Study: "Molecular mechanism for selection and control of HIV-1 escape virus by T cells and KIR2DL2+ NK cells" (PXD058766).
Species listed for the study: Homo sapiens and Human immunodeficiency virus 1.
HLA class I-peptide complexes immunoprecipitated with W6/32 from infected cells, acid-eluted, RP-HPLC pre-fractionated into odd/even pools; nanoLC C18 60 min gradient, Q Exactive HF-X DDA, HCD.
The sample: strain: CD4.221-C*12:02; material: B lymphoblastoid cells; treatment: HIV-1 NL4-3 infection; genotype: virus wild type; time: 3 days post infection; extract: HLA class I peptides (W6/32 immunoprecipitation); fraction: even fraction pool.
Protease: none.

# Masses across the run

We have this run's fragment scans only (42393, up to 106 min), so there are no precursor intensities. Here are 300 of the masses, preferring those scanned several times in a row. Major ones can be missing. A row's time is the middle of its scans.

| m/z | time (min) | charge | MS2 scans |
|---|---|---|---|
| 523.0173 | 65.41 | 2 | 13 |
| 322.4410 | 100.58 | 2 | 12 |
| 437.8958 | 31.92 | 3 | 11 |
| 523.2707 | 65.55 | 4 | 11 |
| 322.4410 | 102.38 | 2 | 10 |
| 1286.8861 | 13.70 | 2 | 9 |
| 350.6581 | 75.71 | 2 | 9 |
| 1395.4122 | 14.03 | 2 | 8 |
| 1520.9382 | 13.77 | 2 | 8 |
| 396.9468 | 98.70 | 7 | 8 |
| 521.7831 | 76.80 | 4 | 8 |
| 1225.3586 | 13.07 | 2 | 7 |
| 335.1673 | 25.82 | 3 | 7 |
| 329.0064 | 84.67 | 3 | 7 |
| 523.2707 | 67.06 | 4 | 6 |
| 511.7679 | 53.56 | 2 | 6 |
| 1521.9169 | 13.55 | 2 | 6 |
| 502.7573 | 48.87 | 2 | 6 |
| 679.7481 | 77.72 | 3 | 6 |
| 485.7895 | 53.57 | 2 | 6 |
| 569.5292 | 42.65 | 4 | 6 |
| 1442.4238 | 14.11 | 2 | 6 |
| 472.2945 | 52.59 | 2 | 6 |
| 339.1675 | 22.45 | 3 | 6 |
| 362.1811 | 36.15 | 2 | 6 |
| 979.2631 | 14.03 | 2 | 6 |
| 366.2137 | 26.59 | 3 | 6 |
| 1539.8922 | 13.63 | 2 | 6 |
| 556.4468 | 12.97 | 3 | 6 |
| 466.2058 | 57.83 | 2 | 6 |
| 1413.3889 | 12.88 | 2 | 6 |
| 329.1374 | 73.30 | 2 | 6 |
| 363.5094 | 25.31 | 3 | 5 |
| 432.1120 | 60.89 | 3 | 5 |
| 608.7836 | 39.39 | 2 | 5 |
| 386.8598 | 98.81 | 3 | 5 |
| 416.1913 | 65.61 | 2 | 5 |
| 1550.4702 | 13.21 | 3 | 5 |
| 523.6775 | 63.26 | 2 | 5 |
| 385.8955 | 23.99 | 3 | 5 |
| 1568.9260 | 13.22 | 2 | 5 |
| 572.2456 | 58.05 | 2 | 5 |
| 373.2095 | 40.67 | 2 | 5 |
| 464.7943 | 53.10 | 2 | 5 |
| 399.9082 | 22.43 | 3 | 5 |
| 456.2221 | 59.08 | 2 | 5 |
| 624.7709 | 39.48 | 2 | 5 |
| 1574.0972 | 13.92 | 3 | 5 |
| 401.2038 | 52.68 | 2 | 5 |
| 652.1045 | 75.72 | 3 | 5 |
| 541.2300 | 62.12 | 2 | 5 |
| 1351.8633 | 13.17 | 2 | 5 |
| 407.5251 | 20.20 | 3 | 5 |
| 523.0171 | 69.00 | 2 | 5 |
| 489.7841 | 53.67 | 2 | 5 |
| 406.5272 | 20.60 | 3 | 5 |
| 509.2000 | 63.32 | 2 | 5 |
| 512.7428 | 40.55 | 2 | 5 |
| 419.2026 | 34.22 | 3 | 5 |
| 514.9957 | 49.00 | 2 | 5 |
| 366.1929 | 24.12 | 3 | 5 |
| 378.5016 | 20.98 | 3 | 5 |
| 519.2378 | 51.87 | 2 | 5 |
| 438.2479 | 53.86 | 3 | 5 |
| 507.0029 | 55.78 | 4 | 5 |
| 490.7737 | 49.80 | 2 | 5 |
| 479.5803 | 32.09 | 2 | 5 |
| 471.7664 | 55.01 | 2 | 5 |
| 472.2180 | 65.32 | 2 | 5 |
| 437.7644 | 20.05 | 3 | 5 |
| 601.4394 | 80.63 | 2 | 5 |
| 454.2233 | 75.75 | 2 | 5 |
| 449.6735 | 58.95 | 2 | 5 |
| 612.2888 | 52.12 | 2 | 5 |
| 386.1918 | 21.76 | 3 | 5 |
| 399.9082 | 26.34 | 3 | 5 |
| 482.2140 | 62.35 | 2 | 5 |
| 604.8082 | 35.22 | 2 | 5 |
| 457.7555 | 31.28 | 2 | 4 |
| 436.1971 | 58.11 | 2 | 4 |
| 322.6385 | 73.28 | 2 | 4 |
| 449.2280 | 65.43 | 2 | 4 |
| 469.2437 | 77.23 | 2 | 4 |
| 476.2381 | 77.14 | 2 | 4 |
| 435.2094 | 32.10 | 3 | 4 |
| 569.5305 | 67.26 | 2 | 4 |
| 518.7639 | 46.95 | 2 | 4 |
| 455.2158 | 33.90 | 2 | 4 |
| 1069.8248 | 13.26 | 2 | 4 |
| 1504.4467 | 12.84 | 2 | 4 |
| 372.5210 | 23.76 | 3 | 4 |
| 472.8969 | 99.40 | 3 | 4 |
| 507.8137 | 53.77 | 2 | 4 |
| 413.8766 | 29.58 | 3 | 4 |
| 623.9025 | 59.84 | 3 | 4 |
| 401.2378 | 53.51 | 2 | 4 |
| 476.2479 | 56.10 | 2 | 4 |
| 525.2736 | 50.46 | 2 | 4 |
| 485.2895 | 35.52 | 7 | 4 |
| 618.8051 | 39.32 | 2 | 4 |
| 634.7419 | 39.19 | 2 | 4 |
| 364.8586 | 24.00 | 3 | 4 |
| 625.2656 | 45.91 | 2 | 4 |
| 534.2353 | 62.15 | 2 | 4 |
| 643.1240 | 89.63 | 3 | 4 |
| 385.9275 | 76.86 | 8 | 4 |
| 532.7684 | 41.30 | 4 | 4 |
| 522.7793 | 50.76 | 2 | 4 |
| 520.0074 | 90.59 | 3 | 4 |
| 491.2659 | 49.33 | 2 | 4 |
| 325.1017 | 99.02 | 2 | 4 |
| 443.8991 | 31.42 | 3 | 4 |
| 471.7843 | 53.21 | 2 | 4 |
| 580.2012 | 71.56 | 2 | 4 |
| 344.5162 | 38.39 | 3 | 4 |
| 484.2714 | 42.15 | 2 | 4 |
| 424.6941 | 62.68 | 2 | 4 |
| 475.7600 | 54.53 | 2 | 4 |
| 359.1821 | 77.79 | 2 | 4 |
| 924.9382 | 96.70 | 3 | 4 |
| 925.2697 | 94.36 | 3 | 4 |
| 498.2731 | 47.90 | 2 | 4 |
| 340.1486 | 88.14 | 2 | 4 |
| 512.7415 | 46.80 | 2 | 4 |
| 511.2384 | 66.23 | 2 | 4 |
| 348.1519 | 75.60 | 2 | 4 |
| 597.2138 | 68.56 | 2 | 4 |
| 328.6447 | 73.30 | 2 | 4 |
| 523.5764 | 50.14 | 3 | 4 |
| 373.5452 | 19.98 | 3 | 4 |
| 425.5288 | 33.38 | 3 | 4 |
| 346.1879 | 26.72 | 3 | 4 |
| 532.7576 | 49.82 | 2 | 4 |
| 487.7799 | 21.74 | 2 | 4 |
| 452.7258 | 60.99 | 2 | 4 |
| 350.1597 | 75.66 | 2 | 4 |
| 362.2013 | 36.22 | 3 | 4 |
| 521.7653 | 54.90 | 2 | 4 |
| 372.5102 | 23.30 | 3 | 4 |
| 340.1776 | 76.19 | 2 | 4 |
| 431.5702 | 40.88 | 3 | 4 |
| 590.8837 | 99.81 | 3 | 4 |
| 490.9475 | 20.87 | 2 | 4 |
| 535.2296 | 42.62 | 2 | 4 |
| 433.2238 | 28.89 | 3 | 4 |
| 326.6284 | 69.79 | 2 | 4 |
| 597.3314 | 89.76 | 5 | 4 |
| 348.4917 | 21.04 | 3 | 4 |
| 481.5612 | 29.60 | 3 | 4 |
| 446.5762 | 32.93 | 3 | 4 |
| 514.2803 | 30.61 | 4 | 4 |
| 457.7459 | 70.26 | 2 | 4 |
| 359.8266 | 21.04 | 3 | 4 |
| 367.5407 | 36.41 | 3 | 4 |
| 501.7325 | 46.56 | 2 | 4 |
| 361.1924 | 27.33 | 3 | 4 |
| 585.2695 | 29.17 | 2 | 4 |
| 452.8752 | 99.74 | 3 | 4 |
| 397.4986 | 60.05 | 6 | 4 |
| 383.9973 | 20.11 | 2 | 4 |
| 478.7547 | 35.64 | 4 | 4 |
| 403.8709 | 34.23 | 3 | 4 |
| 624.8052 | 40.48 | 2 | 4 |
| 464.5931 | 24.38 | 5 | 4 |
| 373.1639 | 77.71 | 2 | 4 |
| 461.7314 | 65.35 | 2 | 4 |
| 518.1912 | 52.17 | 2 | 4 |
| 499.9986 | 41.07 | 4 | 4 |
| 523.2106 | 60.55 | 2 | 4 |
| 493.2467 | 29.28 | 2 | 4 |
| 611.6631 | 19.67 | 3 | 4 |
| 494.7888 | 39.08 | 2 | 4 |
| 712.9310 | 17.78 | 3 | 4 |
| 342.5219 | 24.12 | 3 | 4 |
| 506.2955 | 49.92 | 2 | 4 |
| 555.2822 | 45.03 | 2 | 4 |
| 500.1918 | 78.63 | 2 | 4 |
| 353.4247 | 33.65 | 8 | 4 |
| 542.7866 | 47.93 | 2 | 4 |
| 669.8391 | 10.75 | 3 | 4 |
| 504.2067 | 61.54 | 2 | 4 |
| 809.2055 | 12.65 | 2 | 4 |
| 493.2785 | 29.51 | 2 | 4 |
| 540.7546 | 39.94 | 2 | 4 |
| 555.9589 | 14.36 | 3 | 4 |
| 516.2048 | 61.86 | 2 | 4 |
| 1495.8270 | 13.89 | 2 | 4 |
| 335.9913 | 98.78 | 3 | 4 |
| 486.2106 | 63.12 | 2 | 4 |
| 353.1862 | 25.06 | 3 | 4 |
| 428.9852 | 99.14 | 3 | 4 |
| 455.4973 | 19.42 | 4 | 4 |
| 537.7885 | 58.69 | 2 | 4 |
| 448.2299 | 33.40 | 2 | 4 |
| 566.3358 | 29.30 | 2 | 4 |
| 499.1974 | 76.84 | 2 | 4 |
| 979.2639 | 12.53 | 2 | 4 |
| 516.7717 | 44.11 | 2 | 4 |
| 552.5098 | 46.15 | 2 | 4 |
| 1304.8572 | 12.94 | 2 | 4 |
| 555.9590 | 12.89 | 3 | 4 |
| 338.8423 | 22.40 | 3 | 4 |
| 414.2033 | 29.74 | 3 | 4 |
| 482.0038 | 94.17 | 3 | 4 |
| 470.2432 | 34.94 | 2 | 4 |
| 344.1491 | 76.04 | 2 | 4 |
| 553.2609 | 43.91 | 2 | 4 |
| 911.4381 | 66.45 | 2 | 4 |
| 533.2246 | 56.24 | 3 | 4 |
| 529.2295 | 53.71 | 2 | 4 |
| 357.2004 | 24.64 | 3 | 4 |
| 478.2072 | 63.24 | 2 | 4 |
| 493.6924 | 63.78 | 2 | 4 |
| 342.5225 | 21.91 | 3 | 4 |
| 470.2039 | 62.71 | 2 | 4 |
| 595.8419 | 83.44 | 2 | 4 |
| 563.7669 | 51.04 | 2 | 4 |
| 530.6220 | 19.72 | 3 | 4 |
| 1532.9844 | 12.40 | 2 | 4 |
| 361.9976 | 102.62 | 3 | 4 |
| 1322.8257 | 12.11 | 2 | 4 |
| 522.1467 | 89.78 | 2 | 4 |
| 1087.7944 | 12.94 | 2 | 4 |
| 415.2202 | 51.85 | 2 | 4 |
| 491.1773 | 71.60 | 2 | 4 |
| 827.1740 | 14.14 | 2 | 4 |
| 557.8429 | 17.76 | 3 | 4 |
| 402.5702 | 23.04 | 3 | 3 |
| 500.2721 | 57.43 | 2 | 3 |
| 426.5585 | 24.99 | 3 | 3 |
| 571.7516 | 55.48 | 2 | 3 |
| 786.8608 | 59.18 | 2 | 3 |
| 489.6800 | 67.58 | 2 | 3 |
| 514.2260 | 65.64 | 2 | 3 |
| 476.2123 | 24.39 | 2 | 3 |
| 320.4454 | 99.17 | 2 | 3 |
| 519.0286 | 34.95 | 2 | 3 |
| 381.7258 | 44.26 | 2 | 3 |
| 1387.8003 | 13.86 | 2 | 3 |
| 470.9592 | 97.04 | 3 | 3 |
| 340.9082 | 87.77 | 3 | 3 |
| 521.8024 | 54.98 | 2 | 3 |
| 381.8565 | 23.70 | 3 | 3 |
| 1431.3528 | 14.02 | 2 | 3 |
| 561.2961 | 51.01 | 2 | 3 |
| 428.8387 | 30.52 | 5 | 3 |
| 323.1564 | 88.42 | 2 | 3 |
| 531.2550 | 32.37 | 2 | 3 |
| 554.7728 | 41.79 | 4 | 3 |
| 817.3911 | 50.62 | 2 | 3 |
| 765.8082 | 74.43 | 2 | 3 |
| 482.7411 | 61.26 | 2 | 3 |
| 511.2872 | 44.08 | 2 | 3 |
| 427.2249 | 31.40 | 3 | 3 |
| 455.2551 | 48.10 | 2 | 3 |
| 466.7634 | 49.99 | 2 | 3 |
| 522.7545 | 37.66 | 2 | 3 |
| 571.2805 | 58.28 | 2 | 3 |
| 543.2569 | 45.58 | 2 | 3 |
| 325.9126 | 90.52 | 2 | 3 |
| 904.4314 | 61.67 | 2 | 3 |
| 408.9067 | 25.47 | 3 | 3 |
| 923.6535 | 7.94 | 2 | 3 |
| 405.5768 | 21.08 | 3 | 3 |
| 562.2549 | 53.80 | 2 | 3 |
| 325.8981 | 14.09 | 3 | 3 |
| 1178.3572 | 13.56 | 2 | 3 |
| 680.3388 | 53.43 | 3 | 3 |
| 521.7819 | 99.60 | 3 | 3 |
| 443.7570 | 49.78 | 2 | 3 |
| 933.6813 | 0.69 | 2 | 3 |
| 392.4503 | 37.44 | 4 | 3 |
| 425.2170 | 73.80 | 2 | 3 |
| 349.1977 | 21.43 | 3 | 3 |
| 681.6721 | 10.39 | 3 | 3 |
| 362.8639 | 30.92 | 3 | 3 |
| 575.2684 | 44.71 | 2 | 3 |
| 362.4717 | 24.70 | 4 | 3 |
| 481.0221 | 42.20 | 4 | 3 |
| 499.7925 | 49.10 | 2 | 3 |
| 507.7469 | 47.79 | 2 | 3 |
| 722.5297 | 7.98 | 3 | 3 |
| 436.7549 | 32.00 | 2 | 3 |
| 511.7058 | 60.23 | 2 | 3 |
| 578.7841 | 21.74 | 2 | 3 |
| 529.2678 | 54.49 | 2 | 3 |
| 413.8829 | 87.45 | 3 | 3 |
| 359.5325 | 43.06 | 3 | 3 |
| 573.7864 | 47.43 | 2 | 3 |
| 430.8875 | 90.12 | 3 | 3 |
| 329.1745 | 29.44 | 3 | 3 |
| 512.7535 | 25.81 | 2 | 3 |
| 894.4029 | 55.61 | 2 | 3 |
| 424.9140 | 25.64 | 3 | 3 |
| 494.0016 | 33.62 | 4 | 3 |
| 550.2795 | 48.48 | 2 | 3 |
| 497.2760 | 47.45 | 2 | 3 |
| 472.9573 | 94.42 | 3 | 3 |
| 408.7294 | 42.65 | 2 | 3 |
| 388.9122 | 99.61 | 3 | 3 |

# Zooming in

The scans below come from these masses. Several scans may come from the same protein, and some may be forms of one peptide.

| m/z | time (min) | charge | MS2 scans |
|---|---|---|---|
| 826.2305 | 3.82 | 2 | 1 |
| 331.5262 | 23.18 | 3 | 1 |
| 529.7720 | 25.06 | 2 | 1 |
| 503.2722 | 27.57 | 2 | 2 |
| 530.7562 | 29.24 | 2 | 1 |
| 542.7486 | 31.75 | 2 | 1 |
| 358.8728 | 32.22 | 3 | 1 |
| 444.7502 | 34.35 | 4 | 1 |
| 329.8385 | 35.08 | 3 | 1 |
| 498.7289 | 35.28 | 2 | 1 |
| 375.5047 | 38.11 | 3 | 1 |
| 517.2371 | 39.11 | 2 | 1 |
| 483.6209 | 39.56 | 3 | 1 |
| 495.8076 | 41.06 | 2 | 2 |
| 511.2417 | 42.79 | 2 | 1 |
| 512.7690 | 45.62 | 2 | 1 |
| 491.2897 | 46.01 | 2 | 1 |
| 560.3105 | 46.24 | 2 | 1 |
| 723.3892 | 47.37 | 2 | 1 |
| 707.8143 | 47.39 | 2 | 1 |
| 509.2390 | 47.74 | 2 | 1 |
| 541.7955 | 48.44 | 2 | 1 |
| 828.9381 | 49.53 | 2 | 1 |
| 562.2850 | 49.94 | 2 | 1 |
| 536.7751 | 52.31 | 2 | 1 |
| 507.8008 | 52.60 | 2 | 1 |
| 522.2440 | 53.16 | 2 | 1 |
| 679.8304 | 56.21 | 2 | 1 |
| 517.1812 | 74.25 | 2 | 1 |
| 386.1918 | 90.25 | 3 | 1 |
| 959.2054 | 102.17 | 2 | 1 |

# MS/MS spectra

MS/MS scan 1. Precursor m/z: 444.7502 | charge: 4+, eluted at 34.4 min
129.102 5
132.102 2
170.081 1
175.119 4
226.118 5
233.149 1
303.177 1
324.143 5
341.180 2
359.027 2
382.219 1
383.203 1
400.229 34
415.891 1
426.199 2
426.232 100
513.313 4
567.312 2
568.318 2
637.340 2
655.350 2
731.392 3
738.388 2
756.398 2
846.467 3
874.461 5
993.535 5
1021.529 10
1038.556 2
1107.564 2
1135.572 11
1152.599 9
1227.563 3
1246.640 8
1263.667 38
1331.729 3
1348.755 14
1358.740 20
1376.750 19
Match: RQFRSQAFNKLPQR (0.99)
From: UbiA prenyltransferase domain-containing protein 1 (UBIAD1, Q9Y5Z9)
Assignments: 175.12 y1; 226.12 internal PQ; 303.18 y2; 341.18 b8^3+; 382.22 y3-H2O; 383.20 y3-NH3; 400.23 y3; 513.31 y4; 846.47 a7; 874.46 b7; 993.54 a8; 1021.53 b8; 1135.57 b9; 1246.64 b10-NH3; 1263.67 b10; 1348.76 a11; 1358.74 b11-H2O; 1376.75 b11

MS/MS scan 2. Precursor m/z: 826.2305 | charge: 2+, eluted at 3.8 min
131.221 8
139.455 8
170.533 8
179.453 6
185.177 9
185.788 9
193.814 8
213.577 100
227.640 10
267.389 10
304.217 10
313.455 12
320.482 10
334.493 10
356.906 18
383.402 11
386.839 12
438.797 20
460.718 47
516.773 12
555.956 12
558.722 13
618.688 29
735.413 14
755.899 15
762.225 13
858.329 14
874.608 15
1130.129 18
Match: no confident match

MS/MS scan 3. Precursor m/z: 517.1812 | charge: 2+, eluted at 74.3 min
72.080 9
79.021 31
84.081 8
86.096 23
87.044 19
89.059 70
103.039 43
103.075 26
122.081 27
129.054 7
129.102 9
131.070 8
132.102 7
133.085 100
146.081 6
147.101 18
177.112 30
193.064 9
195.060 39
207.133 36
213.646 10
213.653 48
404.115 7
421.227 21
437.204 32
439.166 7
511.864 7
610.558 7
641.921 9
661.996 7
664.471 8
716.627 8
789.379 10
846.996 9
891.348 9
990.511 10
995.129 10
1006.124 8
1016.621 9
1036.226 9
Match: unknown

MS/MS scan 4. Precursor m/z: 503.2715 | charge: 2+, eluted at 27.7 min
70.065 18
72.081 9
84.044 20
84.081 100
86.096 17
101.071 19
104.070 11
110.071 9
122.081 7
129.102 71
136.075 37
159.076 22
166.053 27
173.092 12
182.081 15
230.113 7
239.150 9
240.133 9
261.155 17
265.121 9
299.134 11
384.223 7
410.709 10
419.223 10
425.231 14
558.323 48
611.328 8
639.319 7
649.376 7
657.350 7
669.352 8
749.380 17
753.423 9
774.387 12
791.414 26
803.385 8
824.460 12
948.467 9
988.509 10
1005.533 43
Match: KQGPVKDAY (0.90)
From: Calpain-7 (CAPN7, Q9Y6W3)
Assignments: 70.07 immonium P; 72.08 immonium V; 84.04 immonium Q-NH3; 84.08 immonium K-NH3; 101.07 immonium Q; 136.08 immonium Y; 182.08 y1; 239.15 b2-H2O; 240.13 b2-NH3; 749.38 y7; 753.42 b7; 824.46 b8; 1005.53 precursor

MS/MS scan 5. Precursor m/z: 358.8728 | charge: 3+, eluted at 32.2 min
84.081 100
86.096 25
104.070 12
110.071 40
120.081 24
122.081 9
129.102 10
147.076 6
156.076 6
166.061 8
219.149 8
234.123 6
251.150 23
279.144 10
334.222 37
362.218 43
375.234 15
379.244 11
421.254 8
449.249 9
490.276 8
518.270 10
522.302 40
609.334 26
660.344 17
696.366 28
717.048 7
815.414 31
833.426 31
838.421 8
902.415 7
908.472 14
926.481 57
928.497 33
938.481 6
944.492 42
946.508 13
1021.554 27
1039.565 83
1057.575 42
Match: KIHSSFRSL (0.99)
From: Plasminogen activator inhibitor 2 (SERPINB2, P05120)
Assignments: 84.08 immonium K-NH3; 86.10 immonium L/I; 110.07 immonium H; 120.08 immonium F; 251.15 internal IH; 362.22 b3-NH3; 375.23 y3; 379.24 b3; 449.25 b4-NH3; 522.30 y4; 609.33 y5; 696.37 y6; 815.41 y7-H2O; 833.43 y7; 926.48 b8-NH3; 928.50 y8-H2O; 946.51 y8

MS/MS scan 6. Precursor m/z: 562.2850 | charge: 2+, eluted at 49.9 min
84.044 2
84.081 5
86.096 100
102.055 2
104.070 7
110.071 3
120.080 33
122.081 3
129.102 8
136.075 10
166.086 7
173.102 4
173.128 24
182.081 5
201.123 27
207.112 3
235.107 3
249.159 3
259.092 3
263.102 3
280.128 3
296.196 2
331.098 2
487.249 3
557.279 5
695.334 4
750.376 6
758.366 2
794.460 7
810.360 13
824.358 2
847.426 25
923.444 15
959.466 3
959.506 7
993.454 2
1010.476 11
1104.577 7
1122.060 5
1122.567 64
Match: ISIDKTGENF (0.99)
From: Small ribosomal subunit protein eS4, X isoform (RPS4X, P62701)
Assignments: 84.04 immonium E-H2O; 84.08 immonium K-NH3; 86.10 immonium L/I; 102.06 immonium E; 120.08 immonium F; 166.09 y1; 173.13 a2; 201.12 b2; 263.10 y2-NH3; 280.13 y2; 296.20 b3-H2O; 695.33 y6; 810.36 y7; 923.44 y8; 993.45 y9-NH3; 1010.48 y9

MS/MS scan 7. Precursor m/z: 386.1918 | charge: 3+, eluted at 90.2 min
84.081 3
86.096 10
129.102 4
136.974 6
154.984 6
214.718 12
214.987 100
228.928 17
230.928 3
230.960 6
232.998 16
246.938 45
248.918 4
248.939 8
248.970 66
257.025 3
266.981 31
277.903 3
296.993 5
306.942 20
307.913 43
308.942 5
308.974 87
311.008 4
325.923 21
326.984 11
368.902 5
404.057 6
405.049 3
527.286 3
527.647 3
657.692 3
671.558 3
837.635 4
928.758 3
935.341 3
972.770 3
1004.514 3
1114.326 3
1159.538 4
Match: no reliable match

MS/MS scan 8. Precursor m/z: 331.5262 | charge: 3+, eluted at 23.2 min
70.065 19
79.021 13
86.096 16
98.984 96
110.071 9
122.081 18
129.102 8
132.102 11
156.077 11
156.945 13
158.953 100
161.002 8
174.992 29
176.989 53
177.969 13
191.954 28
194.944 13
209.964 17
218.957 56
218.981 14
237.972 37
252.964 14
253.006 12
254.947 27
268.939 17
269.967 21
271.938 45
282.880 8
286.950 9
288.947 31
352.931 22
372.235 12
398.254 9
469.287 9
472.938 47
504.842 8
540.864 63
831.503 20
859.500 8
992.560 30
Match: RSKPPATVH (0.85)
From: Intraflagellar transport protein 46 homolog (IFT46, Q9NQC8)
Assignments: 70.07 immonium P; 110.07 immonium H; 156.08 y1; 372.24 b3; 469.29 b4; 992.56 precursor

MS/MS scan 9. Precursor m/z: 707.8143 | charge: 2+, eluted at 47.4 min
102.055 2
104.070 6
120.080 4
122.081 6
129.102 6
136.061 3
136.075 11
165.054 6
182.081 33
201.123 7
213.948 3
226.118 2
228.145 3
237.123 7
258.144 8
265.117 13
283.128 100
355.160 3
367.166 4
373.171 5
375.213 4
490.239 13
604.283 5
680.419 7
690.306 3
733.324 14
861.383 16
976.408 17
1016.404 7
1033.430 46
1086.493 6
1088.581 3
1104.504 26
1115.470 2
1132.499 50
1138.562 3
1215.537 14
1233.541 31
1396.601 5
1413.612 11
Match: RAFDNEQDGVTY (0.99)
From: Serine incorporator 2 (SERINC2, Q96SA4)
Assignments: 102.06 immonium E; 120.08 immonium F; 136.08 immonium Y; 182.08 y1; 201.12 internal VT; 228.15 b2; 258.14 internal GVT; 265.12 y2-H2O; 283.13 y2; 367.17 b6^2+; 373.17 internal DGVT; 375.21 b3; 490.24 b4; 604.28 b5; 733.32 b6; 861.38 b7; 976.41 b8; 1016.40 b9-NH3; 1033.43 b9; 1104.50 a10; 1115.47 b10-NH3; 1132.50 b10; 1215.54 b11-H2O; 1233.54 b11

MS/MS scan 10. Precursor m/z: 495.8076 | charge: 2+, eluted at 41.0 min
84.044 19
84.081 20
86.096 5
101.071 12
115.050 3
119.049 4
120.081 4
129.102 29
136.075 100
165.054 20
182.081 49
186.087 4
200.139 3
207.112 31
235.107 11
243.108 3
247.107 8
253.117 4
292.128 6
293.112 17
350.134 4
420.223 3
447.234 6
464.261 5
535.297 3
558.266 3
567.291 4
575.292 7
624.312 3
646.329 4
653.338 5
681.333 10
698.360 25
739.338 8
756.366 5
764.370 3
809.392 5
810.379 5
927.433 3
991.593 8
Match: no reliable match

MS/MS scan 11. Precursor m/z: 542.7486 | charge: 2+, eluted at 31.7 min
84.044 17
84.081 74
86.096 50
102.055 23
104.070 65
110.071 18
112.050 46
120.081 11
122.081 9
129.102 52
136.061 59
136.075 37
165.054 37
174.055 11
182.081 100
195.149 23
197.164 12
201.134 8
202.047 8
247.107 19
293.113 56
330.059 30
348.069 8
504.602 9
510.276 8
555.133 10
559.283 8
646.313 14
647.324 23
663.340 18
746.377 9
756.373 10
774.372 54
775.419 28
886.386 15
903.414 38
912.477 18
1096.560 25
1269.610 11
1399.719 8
Match: LSRDSSQEY (0.99)
From: R3H domain-containing protein 1 (R3HDM1, Q15032) (or a close relative)
Assignments: 84.04 immonium E-H2O; 86.10 immonium L/I; 102.06 immonium E; 136.08 immonium Y; 182.08 y1; 293.11 y2-H2O; 559.28 b5; 646.31 b6; 746.38 a7; 774.37 b7; 886.39 b8-NH3; 903.41 b8

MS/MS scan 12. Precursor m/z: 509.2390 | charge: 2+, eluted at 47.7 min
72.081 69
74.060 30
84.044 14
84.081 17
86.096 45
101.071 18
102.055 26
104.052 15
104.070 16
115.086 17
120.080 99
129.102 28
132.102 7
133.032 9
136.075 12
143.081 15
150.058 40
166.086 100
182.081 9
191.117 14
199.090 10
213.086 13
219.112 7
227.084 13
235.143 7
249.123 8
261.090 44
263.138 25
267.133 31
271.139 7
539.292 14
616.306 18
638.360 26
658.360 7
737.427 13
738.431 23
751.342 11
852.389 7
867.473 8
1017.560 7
Match: FAKGMSETF (0.90)
From: Protein canopy homolog 3 (CNPY3, Q9BT09)
Assignments: 74.06 immonium T; 84.04 immonium E-H2O; 84.08 immonium K-NH3; 102.06 immonium E; 104.05 immonium M; 120.08 immonium F; 166.09 y1; 191.12 a2; 219.11 b2; 249.12 y2-H2O; 267.13 y2; 751.34 b7; 852.39 b8

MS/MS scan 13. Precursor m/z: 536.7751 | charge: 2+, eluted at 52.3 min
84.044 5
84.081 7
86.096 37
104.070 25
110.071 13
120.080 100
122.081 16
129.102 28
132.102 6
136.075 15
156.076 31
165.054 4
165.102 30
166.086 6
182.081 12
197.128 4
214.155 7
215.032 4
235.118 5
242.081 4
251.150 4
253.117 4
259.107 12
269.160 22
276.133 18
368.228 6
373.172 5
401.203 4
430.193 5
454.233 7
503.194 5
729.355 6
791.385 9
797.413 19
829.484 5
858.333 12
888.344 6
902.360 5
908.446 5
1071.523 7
Match: FQSDNLVLH (0.99)
From: ETS translocation variant 5 (ETV5, P41161)
Assignments: 84.04 immonium Q-NH3; 86.10 immonium L/I; 110.07 immonium H; 120.08 immonium F; 156.08 y1; 251.15 y2-H2O; 259.11 b2-NH3; 269.16 y2; 276.13 b2; 368.23 y3; 430.19 internal SDNL; 454.23 y8-H2O^2+; 797.41 y7; 908.45 y8-NH3

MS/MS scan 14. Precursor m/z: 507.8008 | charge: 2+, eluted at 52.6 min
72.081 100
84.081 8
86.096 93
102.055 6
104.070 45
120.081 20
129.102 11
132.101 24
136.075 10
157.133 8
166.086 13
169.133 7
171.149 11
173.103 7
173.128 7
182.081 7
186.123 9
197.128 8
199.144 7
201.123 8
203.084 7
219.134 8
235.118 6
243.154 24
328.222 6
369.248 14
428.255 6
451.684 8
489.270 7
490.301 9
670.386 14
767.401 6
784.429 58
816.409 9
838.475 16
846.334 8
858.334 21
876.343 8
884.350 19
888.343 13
Match: VTRALENVL (0.99)
From: NADH dehydrogenase [ubiquinone] 1 alpha subcomplex subunit 2 (NDUFA2, O43678)
Assignments: 72.08 immonium V; 86.10 immonium L/I; 102.06 immonium E; 132.10 y1; 173.13 a2; 201.12 b2; 670.39 b6; 767.40 b7-NH3; 784.43 b7

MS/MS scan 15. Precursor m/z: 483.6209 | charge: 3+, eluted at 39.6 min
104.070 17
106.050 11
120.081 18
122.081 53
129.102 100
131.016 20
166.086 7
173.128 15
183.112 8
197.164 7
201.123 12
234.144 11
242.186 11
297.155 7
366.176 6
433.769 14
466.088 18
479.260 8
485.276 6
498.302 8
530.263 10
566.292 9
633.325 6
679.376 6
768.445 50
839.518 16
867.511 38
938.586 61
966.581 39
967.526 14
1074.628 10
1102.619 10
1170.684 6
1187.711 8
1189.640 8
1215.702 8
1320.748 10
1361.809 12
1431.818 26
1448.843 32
Match: KLQTKEFQVLKS (0.90)
From: Beta-galactoside alpha-2,6-sialyltransferase 1 (ST6GAL1, P15907)
Assignments: 106.05 y1; 120.08 immonium F; 234.14 y2; 242.19 b2; 1074.63 a9; 1102.62 b9; 1187.71 a10; 1215.70 b10; 1320.75 y11; 1448.84 precursor

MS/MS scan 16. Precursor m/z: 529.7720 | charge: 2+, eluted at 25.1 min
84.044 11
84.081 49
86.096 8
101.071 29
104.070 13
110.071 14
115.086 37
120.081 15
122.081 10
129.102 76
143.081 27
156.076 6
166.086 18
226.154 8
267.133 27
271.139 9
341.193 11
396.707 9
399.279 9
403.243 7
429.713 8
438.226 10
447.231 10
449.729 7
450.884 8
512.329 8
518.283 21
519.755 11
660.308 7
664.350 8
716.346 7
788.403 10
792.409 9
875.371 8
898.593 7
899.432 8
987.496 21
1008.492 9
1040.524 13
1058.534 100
Match: AAQKHQQTF (0.99)
From: Ubiquitin carboxyl-terminal hydrolase 25 (USP25, Q9UHP3)
Assignments: 84.04 immonium Q-NH3; 84.08 immonium K-NH3; 101.07 immonium Q; 110.07 immonium H; 115.09 a2; 120.08 immonium F; 143.08 b2; 166.09 y1; 267.13 y2; 271.14 b3; 396.71 b7^2+; 438.23 b8-H2O^2+; 447.23 b8^2+; 449.73 y7-H2O^2+; 518.28 b5-H2O; 660.31 y5; 664.35 b6; 788.40 y6; 792.41 b7; 899.43 y7-NH3; 987.50 y8; 1058.53 precursor

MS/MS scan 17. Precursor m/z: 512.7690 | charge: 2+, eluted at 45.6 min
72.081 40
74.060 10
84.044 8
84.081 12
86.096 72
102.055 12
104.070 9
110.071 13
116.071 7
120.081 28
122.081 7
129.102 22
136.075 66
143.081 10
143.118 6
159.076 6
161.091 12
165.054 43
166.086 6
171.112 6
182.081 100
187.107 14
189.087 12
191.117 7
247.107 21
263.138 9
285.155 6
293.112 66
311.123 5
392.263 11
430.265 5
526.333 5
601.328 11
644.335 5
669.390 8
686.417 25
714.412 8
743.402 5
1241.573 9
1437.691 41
Match: TSKINGIEY (0.99)
From: Calpain-7 (CAPN7, Q9Y6W3)
Assignments: 74.06 a1; 84.04 immonium E-H2O; 84.08 immonium K-NH3; 86.10 immonium L/I; 102.06 immonium E; 136.08 immonium Y; 143.12 internal GI-CO; 161.09 a2; 171.11 internal GI; 182.08 y1; 189.09 b2; 285.16 internal ING; 293.11 y2-H2O; 311.12 y2; 430.27 b4; 601.33 b6; 686.42 a7; 714.41 b7

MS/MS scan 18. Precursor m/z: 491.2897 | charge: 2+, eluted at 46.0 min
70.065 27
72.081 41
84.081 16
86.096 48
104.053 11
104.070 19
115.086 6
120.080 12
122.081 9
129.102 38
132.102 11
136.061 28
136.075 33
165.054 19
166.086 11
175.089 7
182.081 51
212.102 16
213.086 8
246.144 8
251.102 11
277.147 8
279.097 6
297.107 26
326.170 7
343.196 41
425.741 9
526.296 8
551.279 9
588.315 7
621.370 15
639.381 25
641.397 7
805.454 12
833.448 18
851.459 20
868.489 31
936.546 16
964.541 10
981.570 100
Match: (pyro)-QTKGKIPNL (0.55); else IAQGGVLPNI (0.45)
Another sequence also explains some of the peaks.
From: Plasminogen activator inhibitor 2 (SERPINB2, P05120), if the peptide is right
Assignments, assuming the first: 70.07 immonium P; 84.08 immonium K-NH3; 86.10 immonium L/I; 132.10 y1; 213.09 b2; 246.14 y2; 326.17 y3-NH3; 343.20 y3; 425.74 b8^2+; 526.30 b5; 621.37 b6-H2O; 639.38 b6; 641.40 y6; 833.45 b8-NH3; 981.57 precursor

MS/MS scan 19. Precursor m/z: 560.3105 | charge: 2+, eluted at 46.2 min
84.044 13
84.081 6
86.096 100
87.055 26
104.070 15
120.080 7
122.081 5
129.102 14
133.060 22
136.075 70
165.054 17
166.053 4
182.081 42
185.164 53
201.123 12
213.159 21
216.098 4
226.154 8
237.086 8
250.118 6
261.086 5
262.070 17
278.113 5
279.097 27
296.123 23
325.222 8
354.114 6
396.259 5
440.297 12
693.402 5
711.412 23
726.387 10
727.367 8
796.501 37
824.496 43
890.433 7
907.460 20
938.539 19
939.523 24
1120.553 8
Match: LVARPSSINY (0.99)
From: Syntenin-1 (SDCBP, O00560)
Assignments: 86.10 immonium L/I; 87.06 immonium N; 136.08 immonium Y; 182.08 y1; 185.16 a2; 201.12 internal SI; 213.16 b2; 278.11 y2-H2O; 279.10 y2-NH3; 296.12 y2; 440.30 b4; 693.40 b7-H2O; 711.41 b7; 796.50 a8; 824.50 b8; 890.43 y8-NH3; 907.46 y8; 938.54 b9

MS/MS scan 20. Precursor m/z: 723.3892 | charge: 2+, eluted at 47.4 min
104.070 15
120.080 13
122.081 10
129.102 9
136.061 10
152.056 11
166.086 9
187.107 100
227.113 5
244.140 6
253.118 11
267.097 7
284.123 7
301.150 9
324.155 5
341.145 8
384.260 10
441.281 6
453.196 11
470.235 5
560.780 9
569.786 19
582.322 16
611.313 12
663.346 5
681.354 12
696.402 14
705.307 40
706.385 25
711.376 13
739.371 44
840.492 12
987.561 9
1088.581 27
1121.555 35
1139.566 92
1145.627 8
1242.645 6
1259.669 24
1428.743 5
Match: KVIQAQTAFSANPA (0.90)
From: Syntenin-1 (SDCBP, O00560)
Assignments: 120.08 immonium F; 187.11 y2; 284.12 y3-NH3; 301.15 y3; 840.49 b8; 987.56 b9; 1145.63 b11; 1242.65 b12-NH3; 1259.67 b12

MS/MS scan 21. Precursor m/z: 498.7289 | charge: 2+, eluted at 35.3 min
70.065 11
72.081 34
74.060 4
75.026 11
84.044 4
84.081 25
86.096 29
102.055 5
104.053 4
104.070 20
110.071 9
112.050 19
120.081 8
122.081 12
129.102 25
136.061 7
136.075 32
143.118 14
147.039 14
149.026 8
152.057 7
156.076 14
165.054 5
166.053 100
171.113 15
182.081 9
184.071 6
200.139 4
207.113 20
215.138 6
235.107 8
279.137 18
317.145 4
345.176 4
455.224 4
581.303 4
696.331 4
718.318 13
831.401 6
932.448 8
Match: KASANMDLM(ox) (0.90)
From: Cytosol aminopeptidase (LAP3, P28838)
Assignments: 84.08 immonium K-NH3; 86.10 immonium L/I; 102.06 y1-CH4SO; 104.05 immonium M; 166.05 y1; 200.14 b2; 215.14 y2-CH4SO; 279.14 y2; 455.22 b5-NH3; 718.32 b7; 831.40 b8

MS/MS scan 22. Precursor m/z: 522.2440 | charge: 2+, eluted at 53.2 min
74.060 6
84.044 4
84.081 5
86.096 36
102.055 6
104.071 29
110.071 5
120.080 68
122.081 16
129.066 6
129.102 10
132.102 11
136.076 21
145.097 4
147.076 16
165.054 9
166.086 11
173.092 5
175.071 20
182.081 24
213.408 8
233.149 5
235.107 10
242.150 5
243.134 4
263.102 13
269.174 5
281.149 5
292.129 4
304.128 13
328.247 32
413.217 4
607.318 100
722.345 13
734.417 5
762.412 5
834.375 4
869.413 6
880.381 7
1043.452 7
Match: SSFDPSRTF (0.99)
From: Transcription factor E2-alpha (TCF3, P15923)
Assignments: 74.06 immonium T; 120.08 immonium F; 147.08 a2; 166.09 y1; 175.07 b2; 235.11 internal SF; 263.10 internal FD; 304.13 b3-H2O; 607.32 y5; 722.35 y6; 869.41 y7

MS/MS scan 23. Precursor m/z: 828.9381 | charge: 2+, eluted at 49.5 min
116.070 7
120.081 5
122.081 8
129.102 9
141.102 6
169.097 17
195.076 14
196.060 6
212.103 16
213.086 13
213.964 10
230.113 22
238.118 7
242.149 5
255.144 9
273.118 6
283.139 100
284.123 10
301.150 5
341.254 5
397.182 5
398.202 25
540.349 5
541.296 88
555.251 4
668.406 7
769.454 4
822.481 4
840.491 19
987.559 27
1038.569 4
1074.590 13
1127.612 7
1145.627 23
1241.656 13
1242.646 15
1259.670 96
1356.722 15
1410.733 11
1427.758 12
Relative to scan 20, this peptide measures about 211.10 Da heavier. The peaks in common include scan 20's b8, b9, b11 and b12. Shifted by that mass: that scan's y2 to 398.20 (y4 here).
Match: KVIQAQTAFSANPANP (0.99)
From: Syntenin-1 (SDCBP, O00560)
Assignments: 116.07 y1; 120.08 immonium F; 141.10 internal PA-CO; 169.10 internal PA; 212.10 y2-H2O; 213.09 y2-NH3; 230.11 y2; 242.15 internal IQ; 273.12 internal SAN; 283.14 y3-H2O; 284.12 y3-NH3; 301.15 y3; 341.25 b3; 397.18 internal NPAN; 398.20 y4; 540.35 b5; 668.41 b6; 769.45 b7; 822.48 b8-H2O; 840.49 b8; 987.56 b9; 1074.59 b10; 1127.61 b11-H2O; 1145.63 b11; 1241.66 b12-H2O; 1242.65 b12-NH3; 1259.67 b12; 1356.72 b13; 1410.73 b14-NH3; 1427.76 b14

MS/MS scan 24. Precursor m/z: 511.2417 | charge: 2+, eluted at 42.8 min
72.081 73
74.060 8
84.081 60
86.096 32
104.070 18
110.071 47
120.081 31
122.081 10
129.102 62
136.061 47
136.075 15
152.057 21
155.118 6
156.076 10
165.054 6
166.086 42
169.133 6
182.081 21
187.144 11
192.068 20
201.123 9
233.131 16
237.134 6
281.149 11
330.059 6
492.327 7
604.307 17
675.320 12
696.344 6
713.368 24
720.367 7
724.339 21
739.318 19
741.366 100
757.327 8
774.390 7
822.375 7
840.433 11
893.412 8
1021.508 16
Match: M(ox)LQGHSSVF (0.90)
From: Zinc transporter ZIP11 (SLC39A11, Q8N1S5)
Assignments: 72.08 immonium V; 86.10 immonium L/I; 110.07 immonium H; 120.08 immonium F; 166.09 y1; 233.13 a2; 739.32 b7-H2O; 757.33 b7

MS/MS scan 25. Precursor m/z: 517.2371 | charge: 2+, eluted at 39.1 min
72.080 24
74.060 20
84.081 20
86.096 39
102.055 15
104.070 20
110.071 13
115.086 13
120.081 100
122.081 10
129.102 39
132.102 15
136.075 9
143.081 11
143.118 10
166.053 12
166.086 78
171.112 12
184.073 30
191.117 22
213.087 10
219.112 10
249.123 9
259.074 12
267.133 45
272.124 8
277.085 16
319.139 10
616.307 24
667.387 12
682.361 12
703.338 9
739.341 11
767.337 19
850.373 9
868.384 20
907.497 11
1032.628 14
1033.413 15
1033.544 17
Against scan 12, the neutral mass is about 16.00 Da heavier. Recurring here: scan 12's b2, y1 and y2. Shifted by that mass: that scan's b7 to 767.34, b8 to 868.38.
Match: FAKGM(ox)SETF (0.90)
From: Protein canopy homolog 3 (CNPY3, Q9BT09)
Assignments: 74.06 immonium T; 84.08 immonium K-NH3; 102.06 immonium E; 120.08 immonium F; 166.09 y1; 191.12 a2; 219.11 b2; 249.12 y2-H2O; 267.13 y2; 703.34 b7-CH4SO; 739.34 a7; 767.34 b7; 850.37 b8-H2O; 868.38 b8

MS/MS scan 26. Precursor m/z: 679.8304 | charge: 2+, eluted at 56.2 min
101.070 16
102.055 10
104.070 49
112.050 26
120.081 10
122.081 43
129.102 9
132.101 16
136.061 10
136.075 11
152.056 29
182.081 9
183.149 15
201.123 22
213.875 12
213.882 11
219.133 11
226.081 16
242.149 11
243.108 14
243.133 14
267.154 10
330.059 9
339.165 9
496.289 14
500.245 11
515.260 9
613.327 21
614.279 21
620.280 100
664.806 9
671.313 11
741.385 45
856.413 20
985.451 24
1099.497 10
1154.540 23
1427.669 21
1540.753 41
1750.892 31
Match: DIRDIQDENQL (0.99)
From: Syntaxin-11 (STX11, O75558)
Assignments: 101.07 immonium Q; 102.06 immonium E; 132.10 y1; 201.12 a2; 242.15 y2-H2O; 243.13 y2-NH3; 500.25 b4; 613.33 b5; 614.28 b10^2+; 671.31 precursor-NH3^2+; 741.39 b6; 856.41 b7; 985.45 b8; 1099.50 b9

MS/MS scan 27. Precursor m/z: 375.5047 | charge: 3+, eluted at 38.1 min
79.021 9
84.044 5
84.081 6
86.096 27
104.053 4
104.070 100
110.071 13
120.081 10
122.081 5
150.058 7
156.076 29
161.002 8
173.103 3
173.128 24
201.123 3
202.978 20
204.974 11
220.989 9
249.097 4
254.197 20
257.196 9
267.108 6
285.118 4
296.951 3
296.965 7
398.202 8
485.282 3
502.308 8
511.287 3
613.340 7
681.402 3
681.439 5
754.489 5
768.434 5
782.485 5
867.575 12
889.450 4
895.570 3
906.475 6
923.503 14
Match: NSKEFSEHF (0.60)
From: Endothelin-converting enzyme 1 (ECE1, P42892), if the peptide is right
Assignments: 84.04 immonium E-H2O; 84.08 immonium K-NH3; 110.07 immonium H; 120.08 immonium F

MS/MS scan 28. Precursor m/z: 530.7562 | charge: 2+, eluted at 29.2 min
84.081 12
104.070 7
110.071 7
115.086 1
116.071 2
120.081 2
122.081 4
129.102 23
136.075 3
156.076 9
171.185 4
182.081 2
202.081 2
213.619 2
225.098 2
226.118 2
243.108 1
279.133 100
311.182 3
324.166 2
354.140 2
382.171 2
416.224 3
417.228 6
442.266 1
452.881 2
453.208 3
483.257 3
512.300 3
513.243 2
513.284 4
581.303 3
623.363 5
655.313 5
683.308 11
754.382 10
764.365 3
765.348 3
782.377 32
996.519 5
Match: SNKESHVPY (0.98)
From: Kinesin-like protein KIFC1 (KIFC1, Q9BW19)
Assignments: 84.08 immonium K-NH3; 110.07 immonium H; 136.08 immonium Y; 182.08 y1; 202.08 b2; 225.10 internal SH; 279.13 y2; 324.17 internal SHV; 354.14 internal ESH; 453.21 internal ESHV; 655.31 a6; 683.31 b6; 754.38 a7; 764.37 b7-H2O; 765.35 b7-NH3; 782.38 b7

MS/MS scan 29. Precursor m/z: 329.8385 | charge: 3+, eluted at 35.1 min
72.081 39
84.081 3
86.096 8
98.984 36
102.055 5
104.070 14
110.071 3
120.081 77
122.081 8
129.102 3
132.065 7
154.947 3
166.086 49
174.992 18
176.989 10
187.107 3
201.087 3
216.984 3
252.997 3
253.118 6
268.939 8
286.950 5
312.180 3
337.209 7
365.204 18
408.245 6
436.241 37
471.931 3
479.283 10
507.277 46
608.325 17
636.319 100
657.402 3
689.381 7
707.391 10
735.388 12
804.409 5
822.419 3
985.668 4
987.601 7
Match: RAHAAEVSF (0.99)
From: Protein TASOR 2 (TASOR2, Q5VWN6)
Assignments: 72.08 immonium V; 102.06 immonium E; 110.07 immonium H; 120.08 immonium F; 166.09 y1; 187.11 internal VS; 201.09 internal AE; 253.12 y2; 337.21 a3; 365.20 b3; 408.25 a4; 436.24 b4; 479.28 a5; 507.28 b5; 608.33 a6; 636.32 b6; 707.39 a7; 735.39 b7; 804.41 b8-H2O; 822.42 b8

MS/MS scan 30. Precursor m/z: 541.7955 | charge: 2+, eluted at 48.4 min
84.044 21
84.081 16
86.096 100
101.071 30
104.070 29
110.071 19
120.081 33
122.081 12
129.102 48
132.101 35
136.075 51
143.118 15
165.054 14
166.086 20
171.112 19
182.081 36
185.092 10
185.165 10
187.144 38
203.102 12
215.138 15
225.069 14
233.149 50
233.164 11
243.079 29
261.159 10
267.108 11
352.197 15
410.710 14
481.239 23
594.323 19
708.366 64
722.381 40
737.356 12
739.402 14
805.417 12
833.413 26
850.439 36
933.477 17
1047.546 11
Match: TIHELQQTL (0.98)
From: THO complex subunit 7 (THOC7, Q6I9Y2)
Assignments: 84.04 immonium E-H2O; 86.10 immonium L/I; 101.07 immonium Q; 110.07 immonium H; 132.10 y1; 187.14 a2; 215.14 b2; 233.15 y2; 267.11 internal HE; 352.20 b3; 481.24 b4; 594.32 b5; 722.38 b6; 833.41 b7-NH3; 850.44 b7; 933.48 b8-H2O

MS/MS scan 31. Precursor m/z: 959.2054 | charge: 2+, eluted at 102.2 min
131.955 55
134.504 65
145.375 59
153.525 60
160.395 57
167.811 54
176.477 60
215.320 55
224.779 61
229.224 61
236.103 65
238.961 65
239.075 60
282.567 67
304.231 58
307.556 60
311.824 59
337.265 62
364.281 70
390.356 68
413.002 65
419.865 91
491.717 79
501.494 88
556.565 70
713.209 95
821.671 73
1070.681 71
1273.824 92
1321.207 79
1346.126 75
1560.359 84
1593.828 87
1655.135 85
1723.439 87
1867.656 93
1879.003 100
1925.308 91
Match: unidentified

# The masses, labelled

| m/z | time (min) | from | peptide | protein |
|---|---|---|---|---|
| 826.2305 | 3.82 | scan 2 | unknown | - |
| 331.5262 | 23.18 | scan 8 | RSKPPATVH | IFT46 |
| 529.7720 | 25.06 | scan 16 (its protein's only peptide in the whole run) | AAQKHQQTF | USP25 (rests on one peptide) |
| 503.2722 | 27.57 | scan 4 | KQGPVKDAY | CAPN7 |
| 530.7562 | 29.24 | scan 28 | SNKESHVPY | KIFC1 |
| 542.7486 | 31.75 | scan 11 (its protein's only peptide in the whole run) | LSRDSSQEY | R3HDM1 (or a close relative) (rests on one peptide) |
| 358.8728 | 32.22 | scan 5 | KIHSSFRSL | SERPINB2 |
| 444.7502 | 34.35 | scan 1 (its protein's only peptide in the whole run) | RQFRSQAFNKLPQR | UBIAD1 (rests on one peptide) |
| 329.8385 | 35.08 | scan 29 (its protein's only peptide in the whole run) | RAHAAEVSF | TASOR2 (rests on one peptide) |
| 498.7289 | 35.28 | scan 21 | KASANMDLM(ox) | LAP3 |
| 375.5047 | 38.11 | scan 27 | NSKEFSEHF (uncertain) | ECE1, if the peptide is right |
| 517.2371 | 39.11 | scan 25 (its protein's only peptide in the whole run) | FAKGM(ox)SETF | CNPY3 (rests on one peptide) |
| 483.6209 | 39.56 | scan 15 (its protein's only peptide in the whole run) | KLQTKEFQVLKS | ST6GAL1 (rests on one peptide) |
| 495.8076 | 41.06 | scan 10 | unknown | - |
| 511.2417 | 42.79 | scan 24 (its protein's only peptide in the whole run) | M(ox)LQGHSSVF | SLC39A11 (rests on one peptide) |
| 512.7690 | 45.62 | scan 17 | TSKINGIEY | CAPN7 |
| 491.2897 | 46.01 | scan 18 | (pyro)-QTKGKIPNL (uncertain) | SERPINB2, if the peptide is right |
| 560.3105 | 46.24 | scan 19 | LVARPSSINY | SDCBP |
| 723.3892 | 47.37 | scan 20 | KVIQAQTAFSANPA | SDCBP |
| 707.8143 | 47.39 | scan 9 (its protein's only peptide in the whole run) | RAFDNEQDGVTY | SERINC2 (rests on one peptide) |
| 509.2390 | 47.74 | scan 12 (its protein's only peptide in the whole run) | FAKGMSETF | CNPY3 (rests on one peptide) |
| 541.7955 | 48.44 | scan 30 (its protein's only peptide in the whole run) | TIHELQQTL | THOC7 (rests on one peptide) |
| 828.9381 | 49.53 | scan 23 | KVIQAQTAFSANPANP | SDCBP |
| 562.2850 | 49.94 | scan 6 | ISIDKTGENF | RPS4X |
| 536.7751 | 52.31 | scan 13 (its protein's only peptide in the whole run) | FQSDNLVLH | ETV5 (rests on one peptide) |
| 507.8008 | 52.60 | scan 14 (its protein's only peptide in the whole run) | VTRALENVL | NDUFA2 (rests on one peptide) |
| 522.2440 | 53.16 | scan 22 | SSFDPSRTF | TCF3 |
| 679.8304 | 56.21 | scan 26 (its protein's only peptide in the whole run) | DIRDIQDENQL | STX11 (rests on one peptide) |
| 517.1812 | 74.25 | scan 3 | unknown | - |
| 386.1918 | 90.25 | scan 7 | unknown | - |
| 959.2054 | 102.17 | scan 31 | unknown | - |

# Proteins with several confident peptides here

- Scans 4 and 17: 2 peptides of Calpain-7 (CAPN7, Q9Y6W3). These scans cover residues 215-223 and 556-564 of its 813 residues.
- Scans 19, 20 and 23: 3 peptides of Syntenin-1 (SDCBP, O00560). These scans cover residues 14-29 and 82-91 of its 298 residues.